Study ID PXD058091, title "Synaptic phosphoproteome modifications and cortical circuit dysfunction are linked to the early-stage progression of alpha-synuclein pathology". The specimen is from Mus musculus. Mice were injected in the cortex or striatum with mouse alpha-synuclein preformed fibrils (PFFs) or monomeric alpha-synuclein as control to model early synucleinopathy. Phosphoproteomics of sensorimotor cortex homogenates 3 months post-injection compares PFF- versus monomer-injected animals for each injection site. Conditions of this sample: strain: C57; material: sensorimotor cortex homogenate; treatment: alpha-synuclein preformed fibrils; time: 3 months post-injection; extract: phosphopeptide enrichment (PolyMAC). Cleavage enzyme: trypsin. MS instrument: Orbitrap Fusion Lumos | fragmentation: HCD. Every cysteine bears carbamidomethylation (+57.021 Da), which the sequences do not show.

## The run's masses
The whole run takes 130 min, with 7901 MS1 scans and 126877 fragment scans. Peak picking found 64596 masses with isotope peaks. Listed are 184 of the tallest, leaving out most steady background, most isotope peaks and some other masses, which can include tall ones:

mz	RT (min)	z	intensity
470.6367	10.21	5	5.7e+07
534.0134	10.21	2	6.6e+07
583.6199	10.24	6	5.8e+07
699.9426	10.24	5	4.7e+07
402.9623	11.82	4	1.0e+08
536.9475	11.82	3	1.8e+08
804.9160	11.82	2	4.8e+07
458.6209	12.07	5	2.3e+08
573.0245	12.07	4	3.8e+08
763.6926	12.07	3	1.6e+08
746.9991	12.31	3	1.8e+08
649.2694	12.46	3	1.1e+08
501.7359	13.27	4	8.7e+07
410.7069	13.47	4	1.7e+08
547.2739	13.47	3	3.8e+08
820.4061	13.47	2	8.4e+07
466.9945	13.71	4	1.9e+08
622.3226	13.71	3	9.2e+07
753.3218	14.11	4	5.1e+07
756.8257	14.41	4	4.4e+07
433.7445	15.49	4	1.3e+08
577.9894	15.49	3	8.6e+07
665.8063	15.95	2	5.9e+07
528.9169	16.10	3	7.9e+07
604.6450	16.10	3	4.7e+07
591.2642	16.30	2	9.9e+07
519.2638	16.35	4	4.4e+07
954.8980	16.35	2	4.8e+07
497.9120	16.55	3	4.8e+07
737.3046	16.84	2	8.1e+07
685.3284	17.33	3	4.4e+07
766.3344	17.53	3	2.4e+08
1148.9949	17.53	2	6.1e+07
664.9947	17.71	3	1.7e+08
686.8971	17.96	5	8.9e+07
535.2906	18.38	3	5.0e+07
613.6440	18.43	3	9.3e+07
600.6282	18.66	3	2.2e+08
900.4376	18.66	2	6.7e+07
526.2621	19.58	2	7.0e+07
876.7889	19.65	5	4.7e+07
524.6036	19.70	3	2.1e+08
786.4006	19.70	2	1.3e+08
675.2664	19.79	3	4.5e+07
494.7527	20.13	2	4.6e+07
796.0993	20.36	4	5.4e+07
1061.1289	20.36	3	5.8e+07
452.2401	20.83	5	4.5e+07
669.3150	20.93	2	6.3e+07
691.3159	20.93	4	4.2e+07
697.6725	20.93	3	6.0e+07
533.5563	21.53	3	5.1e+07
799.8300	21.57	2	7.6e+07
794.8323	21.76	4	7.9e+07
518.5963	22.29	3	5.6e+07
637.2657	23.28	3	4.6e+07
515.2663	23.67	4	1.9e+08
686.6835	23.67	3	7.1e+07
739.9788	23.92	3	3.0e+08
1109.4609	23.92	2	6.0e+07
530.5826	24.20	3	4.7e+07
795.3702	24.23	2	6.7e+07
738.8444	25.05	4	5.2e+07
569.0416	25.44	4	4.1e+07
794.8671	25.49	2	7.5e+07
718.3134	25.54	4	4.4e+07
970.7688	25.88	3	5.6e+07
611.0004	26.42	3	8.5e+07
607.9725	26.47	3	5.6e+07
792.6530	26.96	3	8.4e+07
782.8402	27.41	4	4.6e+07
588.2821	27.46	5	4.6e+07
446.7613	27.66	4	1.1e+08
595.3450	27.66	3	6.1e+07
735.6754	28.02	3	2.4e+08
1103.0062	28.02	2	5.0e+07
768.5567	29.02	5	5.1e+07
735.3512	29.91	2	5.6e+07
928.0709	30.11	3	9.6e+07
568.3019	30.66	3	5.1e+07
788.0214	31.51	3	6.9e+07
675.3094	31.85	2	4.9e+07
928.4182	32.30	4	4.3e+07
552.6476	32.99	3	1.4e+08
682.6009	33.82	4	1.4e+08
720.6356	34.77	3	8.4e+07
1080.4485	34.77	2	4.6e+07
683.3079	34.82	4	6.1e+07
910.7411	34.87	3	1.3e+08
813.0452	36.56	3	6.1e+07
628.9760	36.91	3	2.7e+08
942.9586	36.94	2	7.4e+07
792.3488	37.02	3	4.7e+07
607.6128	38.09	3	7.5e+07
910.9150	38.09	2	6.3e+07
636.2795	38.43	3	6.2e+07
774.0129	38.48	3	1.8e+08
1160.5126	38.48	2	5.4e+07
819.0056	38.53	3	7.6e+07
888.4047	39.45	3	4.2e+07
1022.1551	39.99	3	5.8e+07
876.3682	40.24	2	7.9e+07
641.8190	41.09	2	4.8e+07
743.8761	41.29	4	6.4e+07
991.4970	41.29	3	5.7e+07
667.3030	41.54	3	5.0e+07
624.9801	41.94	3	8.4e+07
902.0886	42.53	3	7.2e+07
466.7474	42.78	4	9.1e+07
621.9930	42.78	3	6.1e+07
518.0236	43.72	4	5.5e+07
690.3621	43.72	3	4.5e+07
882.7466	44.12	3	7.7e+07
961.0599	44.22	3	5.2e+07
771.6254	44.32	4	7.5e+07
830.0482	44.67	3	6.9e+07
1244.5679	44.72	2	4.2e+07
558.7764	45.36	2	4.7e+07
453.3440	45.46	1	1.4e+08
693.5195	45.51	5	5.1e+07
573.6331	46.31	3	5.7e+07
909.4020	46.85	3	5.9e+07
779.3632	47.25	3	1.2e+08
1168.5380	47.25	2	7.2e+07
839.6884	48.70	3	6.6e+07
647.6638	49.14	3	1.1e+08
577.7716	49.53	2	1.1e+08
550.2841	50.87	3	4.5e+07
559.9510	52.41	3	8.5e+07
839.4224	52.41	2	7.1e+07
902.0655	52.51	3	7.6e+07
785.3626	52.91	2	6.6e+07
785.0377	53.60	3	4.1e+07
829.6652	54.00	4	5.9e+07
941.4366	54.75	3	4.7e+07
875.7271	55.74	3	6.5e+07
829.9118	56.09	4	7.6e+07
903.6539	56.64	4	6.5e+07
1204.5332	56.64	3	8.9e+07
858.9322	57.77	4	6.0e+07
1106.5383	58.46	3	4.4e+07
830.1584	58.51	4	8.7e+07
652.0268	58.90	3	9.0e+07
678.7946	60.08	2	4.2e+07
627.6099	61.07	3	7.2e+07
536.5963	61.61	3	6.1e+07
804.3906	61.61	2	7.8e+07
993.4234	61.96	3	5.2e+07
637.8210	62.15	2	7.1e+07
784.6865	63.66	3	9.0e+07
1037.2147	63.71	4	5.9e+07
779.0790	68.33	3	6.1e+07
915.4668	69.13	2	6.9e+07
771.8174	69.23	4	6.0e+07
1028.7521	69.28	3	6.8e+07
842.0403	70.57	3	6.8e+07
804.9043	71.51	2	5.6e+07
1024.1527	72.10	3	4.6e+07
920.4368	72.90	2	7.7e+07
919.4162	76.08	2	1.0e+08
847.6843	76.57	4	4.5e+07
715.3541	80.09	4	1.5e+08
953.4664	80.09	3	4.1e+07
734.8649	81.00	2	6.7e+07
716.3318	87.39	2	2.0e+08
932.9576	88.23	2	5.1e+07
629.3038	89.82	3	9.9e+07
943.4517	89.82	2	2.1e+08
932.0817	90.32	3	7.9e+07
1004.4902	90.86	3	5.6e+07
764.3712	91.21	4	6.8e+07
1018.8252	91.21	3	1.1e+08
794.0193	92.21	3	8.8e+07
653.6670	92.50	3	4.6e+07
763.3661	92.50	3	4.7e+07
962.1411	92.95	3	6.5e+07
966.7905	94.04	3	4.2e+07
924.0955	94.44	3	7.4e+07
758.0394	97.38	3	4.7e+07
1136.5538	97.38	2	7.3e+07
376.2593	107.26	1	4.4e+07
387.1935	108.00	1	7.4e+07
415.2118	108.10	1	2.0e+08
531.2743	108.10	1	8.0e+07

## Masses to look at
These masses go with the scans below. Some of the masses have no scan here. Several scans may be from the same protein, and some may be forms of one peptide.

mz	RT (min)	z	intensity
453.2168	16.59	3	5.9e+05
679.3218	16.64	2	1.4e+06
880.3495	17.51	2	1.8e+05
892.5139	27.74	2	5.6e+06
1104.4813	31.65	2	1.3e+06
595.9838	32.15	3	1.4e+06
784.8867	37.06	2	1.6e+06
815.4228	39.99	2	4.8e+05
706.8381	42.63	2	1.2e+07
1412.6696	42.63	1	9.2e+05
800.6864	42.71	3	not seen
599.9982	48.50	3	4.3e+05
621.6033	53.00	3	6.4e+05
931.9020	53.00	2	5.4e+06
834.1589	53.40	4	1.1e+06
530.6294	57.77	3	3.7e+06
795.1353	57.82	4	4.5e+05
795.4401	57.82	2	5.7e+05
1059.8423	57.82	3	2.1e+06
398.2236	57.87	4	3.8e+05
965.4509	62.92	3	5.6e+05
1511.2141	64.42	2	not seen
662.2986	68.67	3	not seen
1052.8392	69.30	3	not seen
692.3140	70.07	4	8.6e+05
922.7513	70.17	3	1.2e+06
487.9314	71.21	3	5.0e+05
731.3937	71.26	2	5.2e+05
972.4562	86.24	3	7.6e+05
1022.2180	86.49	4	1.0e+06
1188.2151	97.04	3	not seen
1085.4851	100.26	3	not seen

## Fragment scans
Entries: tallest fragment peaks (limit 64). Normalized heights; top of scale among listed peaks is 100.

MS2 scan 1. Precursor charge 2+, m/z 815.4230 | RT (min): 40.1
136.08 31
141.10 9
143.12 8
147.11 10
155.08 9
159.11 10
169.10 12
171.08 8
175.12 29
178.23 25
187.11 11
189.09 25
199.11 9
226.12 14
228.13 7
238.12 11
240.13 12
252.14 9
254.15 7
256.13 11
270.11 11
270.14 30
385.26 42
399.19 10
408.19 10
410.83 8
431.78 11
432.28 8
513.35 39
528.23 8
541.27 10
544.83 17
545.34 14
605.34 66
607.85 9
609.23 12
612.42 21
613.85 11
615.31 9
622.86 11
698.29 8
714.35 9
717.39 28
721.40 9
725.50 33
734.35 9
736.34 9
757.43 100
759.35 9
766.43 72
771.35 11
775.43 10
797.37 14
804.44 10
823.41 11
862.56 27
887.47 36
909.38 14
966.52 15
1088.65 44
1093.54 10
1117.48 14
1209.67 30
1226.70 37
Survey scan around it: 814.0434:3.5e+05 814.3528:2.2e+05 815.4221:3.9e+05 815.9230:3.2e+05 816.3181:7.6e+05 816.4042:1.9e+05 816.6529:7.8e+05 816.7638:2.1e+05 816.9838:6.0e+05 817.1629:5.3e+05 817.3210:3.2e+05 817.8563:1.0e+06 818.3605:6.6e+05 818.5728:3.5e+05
Possible sequences:
  TSVSS[+79.9663]PEHLVKPLR (65%)
  TSVS[+79.9663]SPEHLVKPLR (30%)
Peak annotations for the leading candidate:
171.08,b2-18
175.12,y1
189.09,b2
270.14,b3-18
385.26,y3
431.78,y7^2+
513.35,y4
544.83,y9^2+
612.42,y5
622.86,y11-98^2+
725.50,y6
766.43,precursor-98^2+
862.56,y7
1088.65,y9
1117.48,b10

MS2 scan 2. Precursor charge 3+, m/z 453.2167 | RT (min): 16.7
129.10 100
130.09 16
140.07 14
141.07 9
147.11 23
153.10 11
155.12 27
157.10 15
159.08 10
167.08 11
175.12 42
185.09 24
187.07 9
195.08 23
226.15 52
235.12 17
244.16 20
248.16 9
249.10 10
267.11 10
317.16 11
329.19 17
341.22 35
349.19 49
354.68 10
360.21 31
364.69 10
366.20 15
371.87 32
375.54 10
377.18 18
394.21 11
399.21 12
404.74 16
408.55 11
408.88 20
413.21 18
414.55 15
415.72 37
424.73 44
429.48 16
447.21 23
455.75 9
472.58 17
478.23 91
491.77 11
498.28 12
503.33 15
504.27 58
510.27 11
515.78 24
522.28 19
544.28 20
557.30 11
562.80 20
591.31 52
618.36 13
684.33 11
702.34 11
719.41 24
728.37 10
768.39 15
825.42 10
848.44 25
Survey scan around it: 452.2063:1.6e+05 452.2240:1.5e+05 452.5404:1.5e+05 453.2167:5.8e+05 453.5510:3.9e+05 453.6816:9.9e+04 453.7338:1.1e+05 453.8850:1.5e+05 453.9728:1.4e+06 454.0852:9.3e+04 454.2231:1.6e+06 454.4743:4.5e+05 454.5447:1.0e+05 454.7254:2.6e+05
Possible sequences:
  QTS[+79.9663]IETDRVTK (85%)
  QT[+79.9663]SIETDRVTK (10%)
Peak annotations for the leading candidate:
129.10,y1-18
130.09,y1-17
147.11,y1
248.16,y2
360.21,y6^2+
415.72,y7-18^2+
424.73,y7^2+
447.21,precursor-18^3+
503.33,y4
515.78,y9-98^2+
618.36,y5
719.41,y6
848.44,y7

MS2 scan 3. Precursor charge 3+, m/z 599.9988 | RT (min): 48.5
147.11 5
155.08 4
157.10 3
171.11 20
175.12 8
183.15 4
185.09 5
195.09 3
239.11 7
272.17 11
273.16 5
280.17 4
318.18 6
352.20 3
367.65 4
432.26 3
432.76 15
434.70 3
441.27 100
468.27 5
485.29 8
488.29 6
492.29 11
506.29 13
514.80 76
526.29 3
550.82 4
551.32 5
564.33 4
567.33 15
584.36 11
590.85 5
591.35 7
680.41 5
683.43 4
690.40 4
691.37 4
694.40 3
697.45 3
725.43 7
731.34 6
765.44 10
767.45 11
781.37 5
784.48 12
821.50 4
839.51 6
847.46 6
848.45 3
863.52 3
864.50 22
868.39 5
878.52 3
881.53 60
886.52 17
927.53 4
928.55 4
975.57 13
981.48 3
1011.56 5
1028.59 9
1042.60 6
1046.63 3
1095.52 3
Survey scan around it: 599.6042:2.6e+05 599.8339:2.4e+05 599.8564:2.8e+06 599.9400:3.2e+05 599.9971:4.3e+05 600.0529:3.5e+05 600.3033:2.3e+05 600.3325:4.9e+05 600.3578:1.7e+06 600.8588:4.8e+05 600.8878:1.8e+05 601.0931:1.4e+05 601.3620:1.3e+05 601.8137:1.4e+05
Possible sequences:
  KS[+79.9663]SIQKAPIAFRPFK (65%)
  KSS[+79.9663]IQKAPIAFRPFK (20%)
Peak annotations for the leading candidate:
147.11,y1
488.29,y8^2+
694.40,y5
725.43,b7-98
765.44,y6
878.52,y7
975.57,y8

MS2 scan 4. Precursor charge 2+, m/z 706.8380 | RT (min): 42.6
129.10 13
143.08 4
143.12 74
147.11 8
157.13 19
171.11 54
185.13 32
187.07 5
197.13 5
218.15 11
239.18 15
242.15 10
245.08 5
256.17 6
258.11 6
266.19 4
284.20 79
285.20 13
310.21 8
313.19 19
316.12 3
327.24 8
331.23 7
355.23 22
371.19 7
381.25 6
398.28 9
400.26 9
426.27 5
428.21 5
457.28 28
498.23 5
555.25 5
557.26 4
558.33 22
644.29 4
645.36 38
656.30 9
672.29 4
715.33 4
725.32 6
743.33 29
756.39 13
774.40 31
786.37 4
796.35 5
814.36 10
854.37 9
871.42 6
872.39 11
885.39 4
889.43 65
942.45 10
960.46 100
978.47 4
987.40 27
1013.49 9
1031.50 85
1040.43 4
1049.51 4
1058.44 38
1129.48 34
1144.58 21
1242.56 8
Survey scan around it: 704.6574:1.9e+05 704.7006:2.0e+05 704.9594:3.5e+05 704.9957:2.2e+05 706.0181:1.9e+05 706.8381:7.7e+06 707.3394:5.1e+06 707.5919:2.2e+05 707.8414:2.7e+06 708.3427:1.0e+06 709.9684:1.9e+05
Possible sequences:
  GILAADESTGS[+79.9663]IAK (99%)
Peak annotations:
129.10,y1-18
143.08,internal AA
143.12,a2
147.11,y1
157.13,internal LA-28
171.11,b2
185.13,internal LA
187.07,internal AD
218.15,y2
245.08,internal DE
256.17,internal LAA
258.11,internal AAD
266.19,b3-18
284.20,b3
316.12,internal ADE
327.24,a4
331.23,y3
355.23,b4
371.19,internal LAAD
398.28,a5
400.26,y4-98
426.27,b5
457.28,y5-98
498.23,y4
555.25,y5
558.33,y6-98
645.36,y7-98
656.30,y6
743.33,y7
774.40,y8-98
854.37,y8-18
889.43,y9-98
960.46,y10-98
987.40,y9
1031.50,y11-98
1040.43,y10-18
1058.44,y10
1129.48,y11
1144.58,y12-98
1242.56,y12

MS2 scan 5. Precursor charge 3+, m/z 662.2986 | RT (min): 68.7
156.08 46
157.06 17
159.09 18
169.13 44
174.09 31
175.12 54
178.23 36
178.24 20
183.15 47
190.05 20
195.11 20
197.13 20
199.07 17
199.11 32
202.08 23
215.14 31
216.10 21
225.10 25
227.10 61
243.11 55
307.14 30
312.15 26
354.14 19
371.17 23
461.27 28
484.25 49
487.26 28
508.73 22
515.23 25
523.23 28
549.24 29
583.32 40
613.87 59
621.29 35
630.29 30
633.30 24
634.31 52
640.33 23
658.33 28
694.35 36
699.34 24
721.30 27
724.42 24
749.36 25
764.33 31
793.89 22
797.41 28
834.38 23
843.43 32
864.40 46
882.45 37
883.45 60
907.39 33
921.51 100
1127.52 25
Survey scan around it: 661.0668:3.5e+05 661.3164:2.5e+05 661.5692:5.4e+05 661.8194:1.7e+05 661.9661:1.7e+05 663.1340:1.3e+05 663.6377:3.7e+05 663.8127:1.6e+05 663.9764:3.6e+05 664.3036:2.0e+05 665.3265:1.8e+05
Possible sequences:
  NSAS[+79.9663]EEDHLPLQVLQSH with an M+1 precursor (75%)
  NS[+79.9663]ASEEDHLPLQVLQSH with an M+1 precursor (15%)
Peak annotations for the leading candidate:
156.08,y1
174.09,a2
202.08,b2
225.10,y2-18
243.11,y2
354.14,y3-17
371.17,y3
461.27,y8^2+
484.25,y4
583.32,y5
694.35,y6-17
921.51,y8

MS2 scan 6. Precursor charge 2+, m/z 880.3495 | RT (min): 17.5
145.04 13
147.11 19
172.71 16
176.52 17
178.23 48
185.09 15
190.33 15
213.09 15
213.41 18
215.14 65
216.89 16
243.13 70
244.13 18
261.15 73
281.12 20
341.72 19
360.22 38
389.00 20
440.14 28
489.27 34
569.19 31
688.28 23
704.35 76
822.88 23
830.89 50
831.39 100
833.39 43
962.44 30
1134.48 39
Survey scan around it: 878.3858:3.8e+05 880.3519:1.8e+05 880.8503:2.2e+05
Possible sequences:
  LET[+79.9663]SDGDEEGSAEVNK (50%)
  LETS[+79.9663]DGDEEGSAEVNK (45%)
Peak annotations for the leading candidate:
147.11,y1
215.14,a2
243.13,b2
244.13,y2-17
261.15,y2
360.22,y3
489.27,y4
704.35,y7
833.39,y8
962.44,y9
1134.48,y11

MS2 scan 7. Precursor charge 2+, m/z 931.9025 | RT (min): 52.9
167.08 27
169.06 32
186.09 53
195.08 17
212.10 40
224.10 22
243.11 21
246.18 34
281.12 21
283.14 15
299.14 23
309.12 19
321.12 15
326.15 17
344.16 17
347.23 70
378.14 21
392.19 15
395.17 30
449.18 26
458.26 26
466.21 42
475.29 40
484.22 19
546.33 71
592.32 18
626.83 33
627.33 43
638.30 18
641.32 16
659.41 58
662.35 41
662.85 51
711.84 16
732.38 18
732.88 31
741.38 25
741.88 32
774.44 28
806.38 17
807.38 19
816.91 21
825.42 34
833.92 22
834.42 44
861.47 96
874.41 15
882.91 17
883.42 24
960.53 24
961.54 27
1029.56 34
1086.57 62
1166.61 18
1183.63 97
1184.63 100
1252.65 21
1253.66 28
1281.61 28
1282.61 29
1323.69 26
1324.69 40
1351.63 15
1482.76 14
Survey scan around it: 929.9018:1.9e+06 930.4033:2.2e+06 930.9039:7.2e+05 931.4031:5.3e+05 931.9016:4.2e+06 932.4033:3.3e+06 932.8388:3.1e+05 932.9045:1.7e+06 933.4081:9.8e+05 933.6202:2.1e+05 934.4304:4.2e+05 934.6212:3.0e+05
Possible sequences:
  GQGTAS[+79.9663]PGS[+79.9663]VSDLAQTVK (98%)
Peak annotations:
169.06,b2-17
186.09,b2
243.11,b3
246.18,y2
326.15,b4-18
344.16,b4
347.23,y3
458.26,y4-17
475.29,y4
484.22,b6-98
546.33,y5
592.32,y12-98^2+
659.41,y6
774.44,y7
861.47,y8
882.91,precursor-98^2+
883.42,precursor-98^2+ isotope
960.53,y9
961.54,y9 isotope
1029.56,y10-98
1086.57,y11-98
1183.63,y12-98
1184.63,y12-98 isotope
1281.61,y12
1282.61,y12 isotope

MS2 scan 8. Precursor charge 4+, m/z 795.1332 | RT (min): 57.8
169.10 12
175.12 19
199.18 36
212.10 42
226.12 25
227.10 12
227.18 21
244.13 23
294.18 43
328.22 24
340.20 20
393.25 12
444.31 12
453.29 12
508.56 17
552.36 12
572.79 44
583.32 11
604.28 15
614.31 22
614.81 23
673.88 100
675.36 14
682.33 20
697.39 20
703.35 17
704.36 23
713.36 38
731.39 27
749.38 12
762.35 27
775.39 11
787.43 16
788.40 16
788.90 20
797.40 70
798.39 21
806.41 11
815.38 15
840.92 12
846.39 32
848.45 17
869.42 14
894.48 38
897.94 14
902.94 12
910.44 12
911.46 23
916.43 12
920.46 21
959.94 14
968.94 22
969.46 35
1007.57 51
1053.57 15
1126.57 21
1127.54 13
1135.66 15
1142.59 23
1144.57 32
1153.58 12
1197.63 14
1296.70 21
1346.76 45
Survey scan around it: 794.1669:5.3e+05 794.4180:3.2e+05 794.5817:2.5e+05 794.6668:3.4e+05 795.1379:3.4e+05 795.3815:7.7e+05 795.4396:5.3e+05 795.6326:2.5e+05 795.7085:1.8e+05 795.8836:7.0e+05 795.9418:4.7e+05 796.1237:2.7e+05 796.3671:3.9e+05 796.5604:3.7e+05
Possible sequences:
  LLTPNPGYGTQVGTSPAPTT[+79.9663]PTEEEDLRR (90%)
Peak annotations:
175.12,y1
199.18,a2
227.18,b2
328.22,b3
444.31,y3
508.56,y12^3+
572.79,y9^2+
604.28,internal PGYGTQ
614.31,y10-98^2+
614.81,y10-98^2+ isotope
713.36,y12-98^2+
762.35,y12^2+
797.40,y14-98^2+
840.92,y15-98^2+
846.39,y14^2+
959.94,y17-18^2+
968.94,y17^2+
1126.57,y9-18
1127.54,y9-17
1142.59,b11
1144.57,y9
Probable co-eluting peptide: KDPNKLVLCEVFK/2 at m/z 795.44, with b2 244.13, y2 294.18, y3 393.25, y5 682.33, y7 894.48, y8 1007.57, y9 1135.66, b11 1296.70, y11 1346.76

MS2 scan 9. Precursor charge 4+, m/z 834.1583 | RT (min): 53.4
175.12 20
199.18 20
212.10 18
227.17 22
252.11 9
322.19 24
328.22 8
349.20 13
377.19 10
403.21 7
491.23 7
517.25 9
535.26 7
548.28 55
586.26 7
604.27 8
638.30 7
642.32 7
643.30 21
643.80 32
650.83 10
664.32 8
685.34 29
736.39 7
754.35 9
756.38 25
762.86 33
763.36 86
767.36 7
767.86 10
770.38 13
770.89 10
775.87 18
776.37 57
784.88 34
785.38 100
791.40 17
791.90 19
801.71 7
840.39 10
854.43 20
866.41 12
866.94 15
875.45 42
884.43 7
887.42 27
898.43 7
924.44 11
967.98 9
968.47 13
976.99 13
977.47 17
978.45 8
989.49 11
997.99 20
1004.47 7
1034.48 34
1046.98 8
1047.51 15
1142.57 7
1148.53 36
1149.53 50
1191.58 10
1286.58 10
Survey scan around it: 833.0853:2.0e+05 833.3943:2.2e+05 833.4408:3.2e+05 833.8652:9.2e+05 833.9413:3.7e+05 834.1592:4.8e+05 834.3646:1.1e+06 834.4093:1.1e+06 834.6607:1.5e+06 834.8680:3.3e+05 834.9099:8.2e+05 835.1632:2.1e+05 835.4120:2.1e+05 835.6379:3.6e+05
Compared with scan 8, this peptide measures about 156.10 Da heavier. Recurring here: scan 8's b2, b3, b11 and y1. Moved by the same mass, divided by the ion's charge: scan 8's y9^2+ to 650.83 (y10^2+ here), y12^2+ to 840.39 (y13^2+ here), y14^2+ to 924.44 (y15^2+ here), y17^2+ to 1046.98 (y18^2+ here).
Possible sequences:
  LLTPNPGYGTQVGTSPAPTT[+79.9663]PTEEEDLRRR (65%)
  LLTPNPGYGTQVGTSPAPT[+79.9663]TPTEEEDLRRR (25%)
Peak annotations for the leading candidate:
175.12,y1
199.18,a2
227.17,b2
328.22,b3
642.32,y10-17^2+
650.83,y10^2+
791.40,y13-98^2+
791.90,y13-98^2+ isotope
840.39,y13^2+
875.45,y15-98^2+
924.44,y15^2+
997.99,y18-98^2+
1046.98,y18^2+
1142.57,b11

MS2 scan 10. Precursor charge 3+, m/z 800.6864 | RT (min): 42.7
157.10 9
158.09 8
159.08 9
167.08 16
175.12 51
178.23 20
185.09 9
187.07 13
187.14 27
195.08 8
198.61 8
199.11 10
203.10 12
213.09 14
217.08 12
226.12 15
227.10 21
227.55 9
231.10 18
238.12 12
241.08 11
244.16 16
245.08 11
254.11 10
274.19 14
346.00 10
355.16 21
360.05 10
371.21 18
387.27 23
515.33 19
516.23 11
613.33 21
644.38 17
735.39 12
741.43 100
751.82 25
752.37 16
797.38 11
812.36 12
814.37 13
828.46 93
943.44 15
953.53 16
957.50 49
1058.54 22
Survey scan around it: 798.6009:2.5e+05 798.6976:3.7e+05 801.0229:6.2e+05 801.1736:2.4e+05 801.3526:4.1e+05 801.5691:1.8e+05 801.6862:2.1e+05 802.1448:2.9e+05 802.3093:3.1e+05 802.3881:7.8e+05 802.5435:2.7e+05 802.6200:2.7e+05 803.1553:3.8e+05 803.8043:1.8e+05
Possible sequences:
  TLKES[+79.9663]DSAEGDETESPEQLVR (40%)
  TLKESDS[+79.9663]AEGDETESPEQLVR (30%)
  T[+79.9663]LKESDSAEGDETESPEQLVR (30%)
Peak annotations for the leading candidate:
157.10,internal SP-28
158.09,y1-17
159.08,internal SA
167.08,internal SP-18
175.12,y1
185.09,internal SP
187.07,internal EG
187.14,a2
199.11,internal PE-28
203.10,internal ET-28
213.09,internal ET-18
217.08,internal ES
227.10,internal PE
231.10,internal ET
245.08,internal DE
274.19,y2
355.16,internal PEQ
371.21,y6^2+
387.27,y3
515.33,y4
644.38,y5
741.43,y6
828.46,y7
943.44,b9-98
957.50,y8
1058.54,y9

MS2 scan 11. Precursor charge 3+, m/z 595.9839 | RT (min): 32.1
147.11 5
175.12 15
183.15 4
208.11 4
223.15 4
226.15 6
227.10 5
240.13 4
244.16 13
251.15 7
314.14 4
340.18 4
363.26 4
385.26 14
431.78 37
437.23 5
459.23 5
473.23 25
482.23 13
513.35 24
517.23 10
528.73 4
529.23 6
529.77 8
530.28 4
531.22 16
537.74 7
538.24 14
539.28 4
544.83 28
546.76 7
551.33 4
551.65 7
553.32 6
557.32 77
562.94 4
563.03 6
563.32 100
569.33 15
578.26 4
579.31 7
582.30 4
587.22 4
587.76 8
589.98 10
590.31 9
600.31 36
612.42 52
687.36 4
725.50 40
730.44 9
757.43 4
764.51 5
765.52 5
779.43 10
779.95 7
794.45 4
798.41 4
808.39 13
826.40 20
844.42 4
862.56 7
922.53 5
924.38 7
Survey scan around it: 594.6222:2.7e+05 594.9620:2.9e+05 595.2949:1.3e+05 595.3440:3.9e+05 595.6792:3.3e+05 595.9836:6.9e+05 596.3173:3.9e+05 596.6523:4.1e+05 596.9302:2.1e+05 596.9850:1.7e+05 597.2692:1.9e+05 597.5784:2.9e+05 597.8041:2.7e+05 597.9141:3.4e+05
Possible sequences:
  RTSVSS[+79.9663]PEHLVKPLR (60%)
  RTSVS[+79.9663]SPEHLVKPLR (20%)
  RTS[+79.9663]VSSPEHLVKPLR (10%)
  RT[+79.9663]SVSSPEHLVKPLR (5%)
Peak annotations for the leading candidate:
175.12,y1
223.15,internal HL-28
226.15,internal KP
227.10,internal PE
251.15,internal HL
363.26,y6^2+
385.26,y3
431.78,y7^2+
482.23,b9-98^2+
513.35,y4
531.22,b9^2+
544.83,y9^2+
563.32,precursor-98^3+
587.76,b10^2+
589.98,precursor-18^3+
590.31,precursor-17^3+
600.31,b6-98
612.42,y5
725.50,y6
757.43,b14-98^2+
826.40,b8-98
862.56,y7
924.38,b8

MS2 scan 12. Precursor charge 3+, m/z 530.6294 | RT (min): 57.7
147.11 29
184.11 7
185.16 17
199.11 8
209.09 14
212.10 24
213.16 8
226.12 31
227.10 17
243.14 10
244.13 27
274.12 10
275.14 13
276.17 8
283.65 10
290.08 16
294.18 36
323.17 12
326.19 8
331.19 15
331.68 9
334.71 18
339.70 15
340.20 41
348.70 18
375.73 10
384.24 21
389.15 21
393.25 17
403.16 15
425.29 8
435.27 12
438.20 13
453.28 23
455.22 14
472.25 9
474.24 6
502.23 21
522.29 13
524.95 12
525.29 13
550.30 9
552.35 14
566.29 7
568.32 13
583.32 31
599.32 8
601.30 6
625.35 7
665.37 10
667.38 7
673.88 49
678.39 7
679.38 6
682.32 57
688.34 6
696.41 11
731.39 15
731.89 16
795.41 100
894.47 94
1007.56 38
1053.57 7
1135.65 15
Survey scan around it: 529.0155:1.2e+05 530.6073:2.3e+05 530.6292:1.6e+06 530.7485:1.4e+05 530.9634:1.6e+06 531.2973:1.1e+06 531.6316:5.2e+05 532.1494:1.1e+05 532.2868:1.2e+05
Possible sequences:
  KDPNKLVLCEVFK (99%)
Peak annotations:
147.11,y1
184.11,internal PN-28
185.16,internal LV-28
212.10,internal PN
213.16,internal LV
226.12,b2-18
227.10,b2-17
243.14,internal NK
244.13,b2
274.12,internal LC
276.17,y2-18
283.65,b5-17^2+
290.08,internal CE
294.18,y2
323.17,b3-18
339.70,b6-18^2+
340.20,internal PNK
348.70,b6^2+
389.15,internal CEV
393.25,y3
403.16,internal LCE
438.20,b4-17
453.28,internal PNKL
455.22,b4
502.23,internal VLCE
522.29,y4
524.95,precursor-17^3+
525.29,precursor-17^3+ isotope
552.35,internal PNKLV
566.29,b5-17
583.32,b5
599.32,b10^2+
625.35,y10^2+
665.37,y11-17^2+
673.88,y11^2+
678.39,b6-18
682.32,y5
696.41,b6
731.39,y12^2+
731.89,y12^2+ isotope
795.41,y6
894.47,y7
1007.56,y8
1135.65,y9

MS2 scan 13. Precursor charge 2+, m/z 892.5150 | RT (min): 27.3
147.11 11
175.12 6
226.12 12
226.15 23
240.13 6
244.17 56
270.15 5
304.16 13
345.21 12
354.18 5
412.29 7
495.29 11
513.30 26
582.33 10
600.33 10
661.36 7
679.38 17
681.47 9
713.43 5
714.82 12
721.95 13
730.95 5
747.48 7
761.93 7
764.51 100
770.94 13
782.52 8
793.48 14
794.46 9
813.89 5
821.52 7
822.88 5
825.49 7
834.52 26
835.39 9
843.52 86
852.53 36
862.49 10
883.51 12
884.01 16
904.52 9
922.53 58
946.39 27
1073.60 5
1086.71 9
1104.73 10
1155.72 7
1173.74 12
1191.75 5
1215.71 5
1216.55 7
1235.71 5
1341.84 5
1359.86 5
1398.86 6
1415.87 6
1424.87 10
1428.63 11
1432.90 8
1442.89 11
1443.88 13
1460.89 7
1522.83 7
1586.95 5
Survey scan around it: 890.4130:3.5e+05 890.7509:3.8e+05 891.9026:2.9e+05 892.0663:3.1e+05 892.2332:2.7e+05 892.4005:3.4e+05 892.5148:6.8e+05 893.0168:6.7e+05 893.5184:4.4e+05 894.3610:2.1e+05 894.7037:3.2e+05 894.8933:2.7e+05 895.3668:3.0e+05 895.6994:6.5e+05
Possible sequences: no peptide assigned

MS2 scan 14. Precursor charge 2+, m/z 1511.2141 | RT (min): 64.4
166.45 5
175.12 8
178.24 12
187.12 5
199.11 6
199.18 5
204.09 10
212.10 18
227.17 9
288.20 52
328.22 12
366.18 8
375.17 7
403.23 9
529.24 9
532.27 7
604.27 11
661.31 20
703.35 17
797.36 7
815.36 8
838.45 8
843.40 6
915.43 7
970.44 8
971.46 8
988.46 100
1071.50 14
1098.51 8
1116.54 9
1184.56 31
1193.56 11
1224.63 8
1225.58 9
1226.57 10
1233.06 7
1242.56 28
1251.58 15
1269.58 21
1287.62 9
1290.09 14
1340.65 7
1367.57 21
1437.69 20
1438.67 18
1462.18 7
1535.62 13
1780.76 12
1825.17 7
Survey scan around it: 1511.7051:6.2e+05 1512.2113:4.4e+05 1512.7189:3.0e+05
Against scan 8, this peptide measures about 156.09 Da lighter. Shared peaks include scan 8's b2, b3 and y1.
Possible sequences:
  LLTPNPGYGTQVGTSPAPTT[+79.9663]PTEEEDLR (90%)
Peak annotations:
175.12,y1
199.18,a2
212.10,internal PN
227.17,b2
288.20,y2
328.22,b3
375.17,internal PGYG
403.23,y3
529.24,internal PNPGY
532.27,y4
604.27,internal PGYGTQ
661.31,y5
838.45,b8-18
970.44,y8-18
988.46,y8
1071.50,y9-98
1224.63,b12-17
1233.06,y23-18^2+
1269.58,y11-98
1340.65,y12-98
1367.57,y11
1437.69,y13-98
1780.76,y16

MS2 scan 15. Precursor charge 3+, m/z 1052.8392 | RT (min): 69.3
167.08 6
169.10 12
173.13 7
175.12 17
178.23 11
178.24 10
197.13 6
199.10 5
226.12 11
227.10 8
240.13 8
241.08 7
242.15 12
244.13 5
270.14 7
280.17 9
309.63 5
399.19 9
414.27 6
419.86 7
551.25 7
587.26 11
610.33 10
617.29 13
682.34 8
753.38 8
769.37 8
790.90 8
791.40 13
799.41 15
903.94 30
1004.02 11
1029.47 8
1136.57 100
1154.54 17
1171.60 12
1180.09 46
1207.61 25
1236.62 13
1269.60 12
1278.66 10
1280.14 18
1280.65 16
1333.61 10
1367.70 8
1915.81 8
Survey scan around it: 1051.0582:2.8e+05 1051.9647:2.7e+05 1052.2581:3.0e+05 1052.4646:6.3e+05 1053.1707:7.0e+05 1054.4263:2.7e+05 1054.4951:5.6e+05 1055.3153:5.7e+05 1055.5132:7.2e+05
Possible sequences:
  TVS[+79.9663]ETSLSPAPSLPEAAQRPEEPVPEAMR (50%)
  T[+79.9663]VSETSLSPAPSLPEAAQRPEEPVPEAMR (25%)
  TVSET[+79.9663]SLSPAPSLPEAAQRPEEPVPEAMR (10%)
Peak annotations for the leading candidate:
169.10,internal PA
173.13,a2
175.12,y1
197.13,internal PV
227.10,internal PE
270.14,b3-98
399.19,b4-98
587.26,b6-98
790.90,y14^2+
791.40,y14^2+ isotope
799.41,y7
903.94,y16^2+
1004.02,y18^2+
1136.57,y21^2+
1154.54,y10
1171.60,y22-17^2+
1180.09,y22^2+
1236.62,y23^2+
1280.14,y24^2+

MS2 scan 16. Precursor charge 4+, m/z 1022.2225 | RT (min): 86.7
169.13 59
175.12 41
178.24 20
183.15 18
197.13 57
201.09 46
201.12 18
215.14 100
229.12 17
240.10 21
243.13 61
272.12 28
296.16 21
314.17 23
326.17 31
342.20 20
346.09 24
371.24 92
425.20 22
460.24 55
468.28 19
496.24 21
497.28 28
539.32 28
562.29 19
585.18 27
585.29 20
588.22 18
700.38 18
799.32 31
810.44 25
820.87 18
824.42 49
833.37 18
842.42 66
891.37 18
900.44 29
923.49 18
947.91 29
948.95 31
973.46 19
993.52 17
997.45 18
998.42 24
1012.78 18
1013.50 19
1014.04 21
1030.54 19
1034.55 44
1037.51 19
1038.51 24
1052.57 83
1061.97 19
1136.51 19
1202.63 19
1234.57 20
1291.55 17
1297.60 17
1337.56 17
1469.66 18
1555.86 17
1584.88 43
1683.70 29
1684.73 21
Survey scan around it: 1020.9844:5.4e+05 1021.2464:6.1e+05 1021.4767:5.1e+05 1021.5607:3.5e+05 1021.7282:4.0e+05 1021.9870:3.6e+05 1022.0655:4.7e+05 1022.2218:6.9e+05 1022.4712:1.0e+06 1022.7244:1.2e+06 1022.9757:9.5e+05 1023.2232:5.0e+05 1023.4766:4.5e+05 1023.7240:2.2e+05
Possible sequences:
  ELAEAAKEPLPVEQDDDIEVIVDETSDHTEETS[+79.9663]PVR (60%)
  ELAEAAKEPLPVEQDDDIEVIVDETSDHTEET[+79.9663]SPVR (15%)
  ELAEAAKEPLPVEQDDDIEVIVDETSDHT[+79.9663]EETSPVR (10%)
Peak annotations for the leading candidate:
169.13,internal PV-28
175.12,y1
197.13,internal PV
201.09,internal AE
201.12,internal VE-28
215.14,a2
229.12,internal VE
243.13,b2
272.12,internal AEA
296.16,b3-18
314.17,b3
326.17,internal PVE
342.20,internal IEV
346.09,internal DDD
371.24,y3
425.20,b4-18
468.28,internal KEPL
496.24,b5-18
585.29,b6
824.42,b8-18
842.42,b8
891.37,y15^2+
900.44,y8-98
947.91,y16^2+
997.45,y17^2+
998.42,y8
1034.55,b10-18
1037.51,y9-98
1038.51,y9-98 isotope
1052.57,b10
1061.97,y18^2+
1202.63,b22^2+
1469.66,y13-98

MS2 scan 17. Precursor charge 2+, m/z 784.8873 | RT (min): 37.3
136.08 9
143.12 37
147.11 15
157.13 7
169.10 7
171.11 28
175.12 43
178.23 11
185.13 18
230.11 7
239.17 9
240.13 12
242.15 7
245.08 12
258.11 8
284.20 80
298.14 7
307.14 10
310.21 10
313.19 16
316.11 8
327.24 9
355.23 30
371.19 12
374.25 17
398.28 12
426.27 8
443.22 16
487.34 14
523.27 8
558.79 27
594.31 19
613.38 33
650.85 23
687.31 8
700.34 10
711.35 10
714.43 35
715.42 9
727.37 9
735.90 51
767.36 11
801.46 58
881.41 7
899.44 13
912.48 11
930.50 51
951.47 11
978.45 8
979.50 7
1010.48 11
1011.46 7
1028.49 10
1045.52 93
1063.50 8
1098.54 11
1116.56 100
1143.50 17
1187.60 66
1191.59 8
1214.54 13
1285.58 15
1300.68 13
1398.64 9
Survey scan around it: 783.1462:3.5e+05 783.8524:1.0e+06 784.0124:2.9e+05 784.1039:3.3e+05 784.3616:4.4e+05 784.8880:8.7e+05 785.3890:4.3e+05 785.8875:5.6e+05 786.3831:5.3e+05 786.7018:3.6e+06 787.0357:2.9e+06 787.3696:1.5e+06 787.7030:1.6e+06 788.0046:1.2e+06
Compared with scan 4, the neutral mass is about 156.10 Da heavier. Shared peaks include that scan's b2, b3, b4 and b5. Shifted by that mass: scan 4's y2 to 374.25 (y3 here), y3 to 487.34 (y4 here), y5 to 711.35 (y6 here), y7 to 899.44 (y8 here), y9 to 1143.50 (y10 here).
Possible sequences:
  GILAADESTGS[+79.9663]IAKR (99%)
Peak annotations:
143.12,a2
157.13,internal LA-28
171.11,b2
175.12,y1
185.13,internal LA
245.08,internal DE
258.11,internal AAD
284.20,b3
316.11,internal ADE
327.24,a4
355.23,b4
371.19,internal LAAD
374.25,y3
398.28,a5
426.27,b5
487.34,y4
523.27,y10-98^2+
558.79,y11-98^2+
594.31,y12-98^2+
613.38,y6-98
650.85,y13-98^2+
711.35,y6
714.43,y7-98
735.90,precursor-98^2+
801.46,y8-98
881.41,y8-18
899.44,y8
930.50,y9-98
1010.48,y9-18
1011.46,y9-17
1028.49,y9
1045.52,y10-98
1116.56,y11-98
1143.50,y10
1187.60,y12-98
1214.54,y11
1285.58,y12
1300.68,y13-98

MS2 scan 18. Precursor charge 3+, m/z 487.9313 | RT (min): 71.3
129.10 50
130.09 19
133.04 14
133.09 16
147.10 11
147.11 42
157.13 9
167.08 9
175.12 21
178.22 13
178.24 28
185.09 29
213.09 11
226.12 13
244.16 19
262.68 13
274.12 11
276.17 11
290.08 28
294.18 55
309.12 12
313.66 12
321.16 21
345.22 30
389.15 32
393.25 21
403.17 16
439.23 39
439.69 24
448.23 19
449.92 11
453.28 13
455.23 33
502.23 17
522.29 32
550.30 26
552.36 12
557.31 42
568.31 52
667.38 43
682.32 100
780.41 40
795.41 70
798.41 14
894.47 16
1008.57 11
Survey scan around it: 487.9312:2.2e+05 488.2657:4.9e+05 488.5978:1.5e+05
Compared with scan 12, this peptide measures about 128.09 Da lighter. Shared peaks include scan 12's y1, y2, y3, y4, y5, y6 and y7. Shifted by that mass: scan 12's b5 to 455.23 (b4 here), b6 to 568.31 (b5 here).
Possible sequences:
  DPNKLVLCEVFK (99%)
Peak annotations:
129.10,y1-18
130.09,y1-17
133.04,immonium C(cam)
147.11,y1
185.09,a2
213.09,b2
274.12,internal LC
276.17,y2-18
290.08,internal CE
294.18,y2
309.12,b3-18
389.15,internal CEV
393.25,y3
403.17,internal LCE
439.23,y7-17^2+
453.28,internal PNKL
455.23,b4
522.29,y4
550.30,b5-18
568.31,b5
667.38,b6
682.32,y5
795.41,y6
894.47,y7

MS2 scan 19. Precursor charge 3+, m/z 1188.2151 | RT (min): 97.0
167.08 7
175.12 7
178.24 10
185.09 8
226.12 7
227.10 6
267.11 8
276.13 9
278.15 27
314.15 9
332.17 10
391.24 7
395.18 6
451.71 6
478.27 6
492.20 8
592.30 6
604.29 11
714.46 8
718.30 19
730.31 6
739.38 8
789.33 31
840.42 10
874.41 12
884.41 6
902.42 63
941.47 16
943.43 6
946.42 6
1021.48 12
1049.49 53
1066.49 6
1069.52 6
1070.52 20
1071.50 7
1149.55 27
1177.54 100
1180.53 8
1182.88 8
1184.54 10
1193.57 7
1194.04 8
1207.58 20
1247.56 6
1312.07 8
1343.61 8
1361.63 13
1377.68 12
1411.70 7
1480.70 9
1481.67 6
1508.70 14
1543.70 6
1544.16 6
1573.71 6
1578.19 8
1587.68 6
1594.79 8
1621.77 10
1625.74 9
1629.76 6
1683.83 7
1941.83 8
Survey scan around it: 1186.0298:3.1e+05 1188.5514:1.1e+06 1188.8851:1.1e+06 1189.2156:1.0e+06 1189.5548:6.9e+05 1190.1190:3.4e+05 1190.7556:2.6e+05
Possible sequences:
  [+27.9949]-FRCPEALFQPSFLGMESCGIHETTFNSIMK (90%)
Peak annotations:
167.08,internal PS-18
185.09,internal PS
226.12,internal QP
227.10,internal PE
267.11,internal HE
276.13,internal FQ
278.15,y2
332.17,b2
391.24,y3
451.71,b7^2+
478.27,y4
492.20,b3
592.30,y5
604.29,y10^2+
718.30,b5
739.38,y6
789.33,b6
840.42,y7
884.41,b7-18
902.42,b7
941.47,y8
1049.49,b8
1070.52,y9
1149.55,a9
1177.54,b9
1184.54,y21-18^2+
1207.58,y10
1343.61,b11-18
1361.63,b11
1377.68,y12
1480.70,a12
1508.70,b12
1578.19,b27-17^2+
1621.77,b13
1941.83,y17

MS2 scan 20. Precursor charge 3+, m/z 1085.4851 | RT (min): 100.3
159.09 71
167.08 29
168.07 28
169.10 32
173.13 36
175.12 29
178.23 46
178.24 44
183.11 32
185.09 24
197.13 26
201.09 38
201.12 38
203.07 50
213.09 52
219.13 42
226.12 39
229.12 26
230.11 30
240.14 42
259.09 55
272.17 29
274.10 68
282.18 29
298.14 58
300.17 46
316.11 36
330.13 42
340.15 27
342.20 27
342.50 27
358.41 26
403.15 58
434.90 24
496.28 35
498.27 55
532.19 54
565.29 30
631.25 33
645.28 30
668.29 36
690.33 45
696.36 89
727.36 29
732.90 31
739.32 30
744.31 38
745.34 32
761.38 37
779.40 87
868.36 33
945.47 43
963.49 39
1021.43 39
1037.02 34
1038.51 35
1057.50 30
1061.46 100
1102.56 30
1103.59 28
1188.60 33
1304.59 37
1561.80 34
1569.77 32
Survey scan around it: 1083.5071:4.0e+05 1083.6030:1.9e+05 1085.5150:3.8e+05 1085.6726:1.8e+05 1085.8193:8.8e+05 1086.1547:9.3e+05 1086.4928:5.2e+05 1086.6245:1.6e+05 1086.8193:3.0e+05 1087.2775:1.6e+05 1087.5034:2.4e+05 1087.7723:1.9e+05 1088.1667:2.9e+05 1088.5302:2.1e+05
Possible sequences:
  SDAEEVDFAGWLCSTIGLNQPST[+79.9663]PTHAASI (85%)
  SDAEEVDFAGWLCSTIGLNQPS[+79.9663]TPTHAASI (5%)
Peak annotations for the leading candidate:
159.09,immonium W
201.12,y2-18
203.07,b2
219.13,y2
230.11,internal AAS
274.10,b3
316.11,internal DAE
330.13,internal AEE
403.15,b4
498.27,y5
532.19,b5
631.25,b6
696.36,y7
779.40,y8-98
963.49,y10-98
1061.46,y10

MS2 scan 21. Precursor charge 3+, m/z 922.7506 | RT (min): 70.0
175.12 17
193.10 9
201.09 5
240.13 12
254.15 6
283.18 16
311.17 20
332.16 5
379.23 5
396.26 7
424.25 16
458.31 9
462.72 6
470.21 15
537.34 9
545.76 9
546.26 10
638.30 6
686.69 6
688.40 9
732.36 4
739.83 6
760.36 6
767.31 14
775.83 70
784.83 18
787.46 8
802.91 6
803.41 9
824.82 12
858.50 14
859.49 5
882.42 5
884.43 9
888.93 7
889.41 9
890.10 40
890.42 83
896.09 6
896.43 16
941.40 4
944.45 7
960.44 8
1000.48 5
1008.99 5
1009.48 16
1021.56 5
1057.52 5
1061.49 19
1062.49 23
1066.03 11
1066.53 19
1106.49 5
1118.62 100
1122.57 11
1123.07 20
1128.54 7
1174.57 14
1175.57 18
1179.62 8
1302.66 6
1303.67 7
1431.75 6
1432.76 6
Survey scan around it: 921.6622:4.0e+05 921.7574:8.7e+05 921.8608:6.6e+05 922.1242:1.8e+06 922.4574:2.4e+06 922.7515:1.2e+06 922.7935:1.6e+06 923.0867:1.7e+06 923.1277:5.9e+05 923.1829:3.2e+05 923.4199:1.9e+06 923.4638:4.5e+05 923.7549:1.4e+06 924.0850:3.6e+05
Possible sequences:
  GYFEDRRPS[+79.9663]ANCDPYAVTEAIVR (99%)
Peak annotations:
175.12,y1
193.10,a2
332.16,internal PYA
458.31,y4
462.72,b7^2+
545.76,b9-98^2+
546.26,b9-98^2+ isotope
638.30,b11-98^2+
688.40,y6
775.83,b13-98^2+
787.46,y7
824.82,b13^2+
858.50,y8
890.10,precursor-98^3+
890.42,precursor-98^3+ isotope
941.40,b16-98^2+
1021.56,y9
1118.62,y10

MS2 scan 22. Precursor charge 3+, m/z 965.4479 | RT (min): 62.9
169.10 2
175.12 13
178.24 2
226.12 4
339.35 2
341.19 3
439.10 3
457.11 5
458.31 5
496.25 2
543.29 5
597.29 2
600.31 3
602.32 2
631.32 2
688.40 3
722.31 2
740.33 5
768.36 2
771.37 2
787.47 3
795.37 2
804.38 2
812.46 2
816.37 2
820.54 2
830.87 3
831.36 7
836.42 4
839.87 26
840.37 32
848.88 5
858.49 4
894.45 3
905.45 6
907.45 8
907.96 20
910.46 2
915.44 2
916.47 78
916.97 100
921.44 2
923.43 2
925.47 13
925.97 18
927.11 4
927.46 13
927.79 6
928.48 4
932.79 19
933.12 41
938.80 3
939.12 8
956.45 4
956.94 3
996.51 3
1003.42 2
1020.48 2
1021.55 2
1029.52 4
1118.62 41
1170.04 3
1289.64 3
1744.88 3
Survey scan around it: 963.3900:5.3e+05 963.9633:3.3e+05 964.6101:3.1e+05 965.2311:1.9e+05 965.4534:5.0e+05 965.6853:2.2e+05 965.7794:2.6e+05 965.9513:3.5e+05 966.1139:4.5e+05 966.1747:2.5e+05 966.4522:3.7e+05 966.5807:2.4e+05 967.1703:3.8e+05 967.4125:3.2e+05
Relative to scan 21, the neutral mass is about 128.09 Da heavier. Shared peaks include that scan's y1, y4, y6, y7, y8, y9 and y10.
Possible sequences:
  KGYFEDRRPS[+79.9663]ANCDPYAVTEAIVR (90%)
Peak annotations:
169.10,b2-17
175.12,y1
458.31,y4
496.25,b4
688.40,y6
722.31,b6-18
740.33,b6
787.47,y7
831.36,b13^2+
839.87,b14-98^2+
840.37,b14-98^2+ isotope
858.49,y8
932.79,precursor-98^3+
933.12,precursor-98^3+ isotope
1021.55,y9
1118.62,y10
1170.04,b20-98^2+
1289.64,b11-98

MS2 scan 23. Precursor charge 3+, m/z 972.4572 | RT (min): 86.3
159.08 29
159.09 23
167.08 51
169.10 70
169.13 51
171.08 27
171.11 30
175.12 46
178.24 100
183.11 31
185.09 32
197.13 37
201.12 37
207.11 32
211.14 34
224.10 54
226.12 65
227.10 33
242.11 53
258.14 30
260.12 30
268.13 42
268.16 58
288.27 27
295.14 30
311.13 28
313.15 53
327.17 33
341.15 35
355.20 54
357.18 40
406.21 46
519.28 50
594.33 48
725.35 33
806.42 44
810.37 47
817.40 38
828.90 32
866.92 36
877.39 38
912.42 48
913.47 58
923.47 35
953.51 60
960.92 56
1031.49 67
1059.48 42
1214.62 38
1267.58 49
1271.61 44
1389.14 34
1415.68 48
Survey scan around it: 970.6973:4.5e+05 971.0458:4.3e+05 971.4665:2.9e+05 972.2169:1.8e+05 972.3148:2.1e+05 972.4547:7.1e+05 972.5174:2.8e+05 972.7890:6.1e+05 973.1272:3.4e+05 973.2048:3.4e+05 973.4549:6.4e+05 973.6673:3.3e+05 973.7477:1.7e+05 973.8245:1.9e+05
Possible sequences:
  LSGGISGHPHCCVHPWGPTGLATESGSR with an M+1 precursor (70%)
Peak annotations:
159.09,immonium W
175.12,y1
183.11,b2-18
201.12,b2
258.14,b3
268.13,y5^2+
406.21,y4
806.42,b9
817.40,y16-18^2+
1415.68,y14

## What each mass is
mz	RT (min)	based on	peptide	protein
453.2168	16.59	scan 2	QTS[+79.9663]IETDRVTK (site uncertain)	Rabgef1
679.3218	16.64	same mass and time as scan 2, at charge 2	QTS[+79.9663]IETDRVTK (site uncertain)	Rabgef1
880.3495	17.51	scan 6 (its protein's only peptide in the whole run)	LET[+79.9663]SDGDEEGSAEVNK (site uncertain)	Trpv2 (rests on one peptide)
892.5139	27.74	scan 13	unknown	-
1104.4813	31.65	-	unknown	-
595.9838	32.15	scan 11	RTSVSS[+79.9663]PEHLVKPLR (site uncertain)	Dennd1a
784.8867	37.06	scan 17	GILAADESTGS[+79.9663]IAKR	Aldoa
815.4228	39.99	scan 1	TSVSS[+79.9663]PEHLVKPLR (site uncertain)	Dennd1a
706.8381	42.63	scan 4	GILAADESTGS[+79.9663]IAK	Aldoa
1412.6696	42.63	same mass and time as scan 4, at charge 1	GILAADESTGS[+79.9663]IAK	Aldoa
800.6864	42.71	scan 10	TLKES[+79.9663]DSAEGDETESPEQLVR (site uncertain)	Dennd1a
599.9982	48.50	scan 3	KS[+79.9663]SIQKAPIAFRPFK (site uncertain)	Adcy9
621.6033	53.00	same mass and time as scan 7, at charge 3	GQGTAS[+79.9663]PGS[+79.9663]VSDLAQTVK	Adcy9
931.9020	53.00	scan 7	GQGTAS[+79.9663]PGS[+79.9663]VSDLAQTVK	Adcy9
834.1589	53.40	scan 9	LLTPNPGYGTQVGTSPAPTT[+79.9663]PTEEEDLRRR (site uncertain)	Mcoln1
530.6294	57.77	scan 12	KDPNKLVLCEVFK	Glul
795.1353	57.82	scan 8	LLTPNPGYGTQVGTSPAPTT[+79.9663]PTEEEDLRR	Mcoln1
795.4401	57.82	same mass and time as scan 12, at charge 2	KDPNKLVLCEVFK	Glul
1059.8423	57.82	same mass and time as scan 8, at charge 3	LLTPNPGYGTQVGTSPAPTT[+79.9663]PTEEEDLRR	Mcoln1
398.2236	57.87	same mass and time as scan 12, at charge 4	KDPNKLVLCEVFK	Glul
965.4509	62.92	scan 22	KGYFEDRRPS[+79.9663]ANCDPYAVTEAIVR	Glul
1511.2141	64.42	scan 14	LLTPNPGYGTQVGTSPAPTT[+79.9663]PTEEEDLR	Mcoln1
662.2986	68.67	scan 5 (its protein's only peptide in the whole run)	NSAS[+79.9663]EEDHLPLQVLQSH with an M+1 precursor (site uncertain)	Trpv2 (rests on one peptide)
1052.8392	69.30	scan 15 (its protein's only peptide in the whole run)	TVS[+79.9663]ETSLSPAPSLPEAAQRPEEPVPEAMR (site uncertain)	Radil (rests on one peptide)
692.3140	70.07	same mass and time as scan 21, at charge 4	GYFEDRRPS[+79.9663]ANCDPYAVTEAIVR	Glul
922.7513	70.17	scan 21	GYFEDRRPS[+79.9663]ANCDPYAVTEAIVR	Glul
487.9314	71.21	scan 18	DPNKLVLCEVFK	Glul
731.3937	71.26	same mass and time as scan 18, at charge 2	DPNKLVLCEVFK	Glul
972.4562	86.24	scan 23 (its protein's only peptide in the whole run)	LSGGISGHPHCCVHPWGPTGLATESGSR with an M+1 precursor (uncertain)	Gprin2, if the peptide is right (rests on one peptide)
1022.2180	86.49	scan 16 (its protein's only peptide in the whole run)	ELAEAAKEPLPVEQDDDIEVIVDETSDHTEETS[+79.9663]PVR (site uncertain)	Atg16l1 (rests on one peptide)
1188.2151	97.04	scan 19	[+27.9949]-FRCPEALFQPSFLGMESCGIHETTFNSIMK	Actb (or a close relative)
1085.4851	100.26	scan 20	SDAEEVDFAGWLCSTIGLNQPST[+79.9663]PTHAASI (site uncertain)	Map2k1

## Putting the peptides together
- Scans 1, 10 and 11: 3 peptides of DENN domain containing 1A (Dennd1a, A2ALU3). These scans cover residues 81-95 and 138-158 of its 277 residues.
- Scans 3 and 7: 2 peptides of Adenylate cyclase type 9 (Adcy9, P51830). These scans cover residues 372-386 and 605-622 of its 1353 residues.
- Scans 4 and 17: 2 peptides of Fructose-bisphosphate aldolase A (Aldoa, P05064). These scans cover residues 29-43 of its 364 residues.
- Scans 5 and 6: 2 peptides of Transient receptor potential cation channel subfamily V member 2 (Trpv2, Q9WTR1). These scans cover residues 12-27 and 740-756 of its 756 residues.
- Scans 8, 9 and 14: 3 peptides of Mucolipin-1 (Mcoln1, Q99J21). These scans cover residues 15-44 of its 580 residues.
- Scans 12, 18, 21 and 22: 4 peptides of Glutamine synthetase (Glul, P15105). These scans cover residues 91-103 and 334-357 of its 373 residues.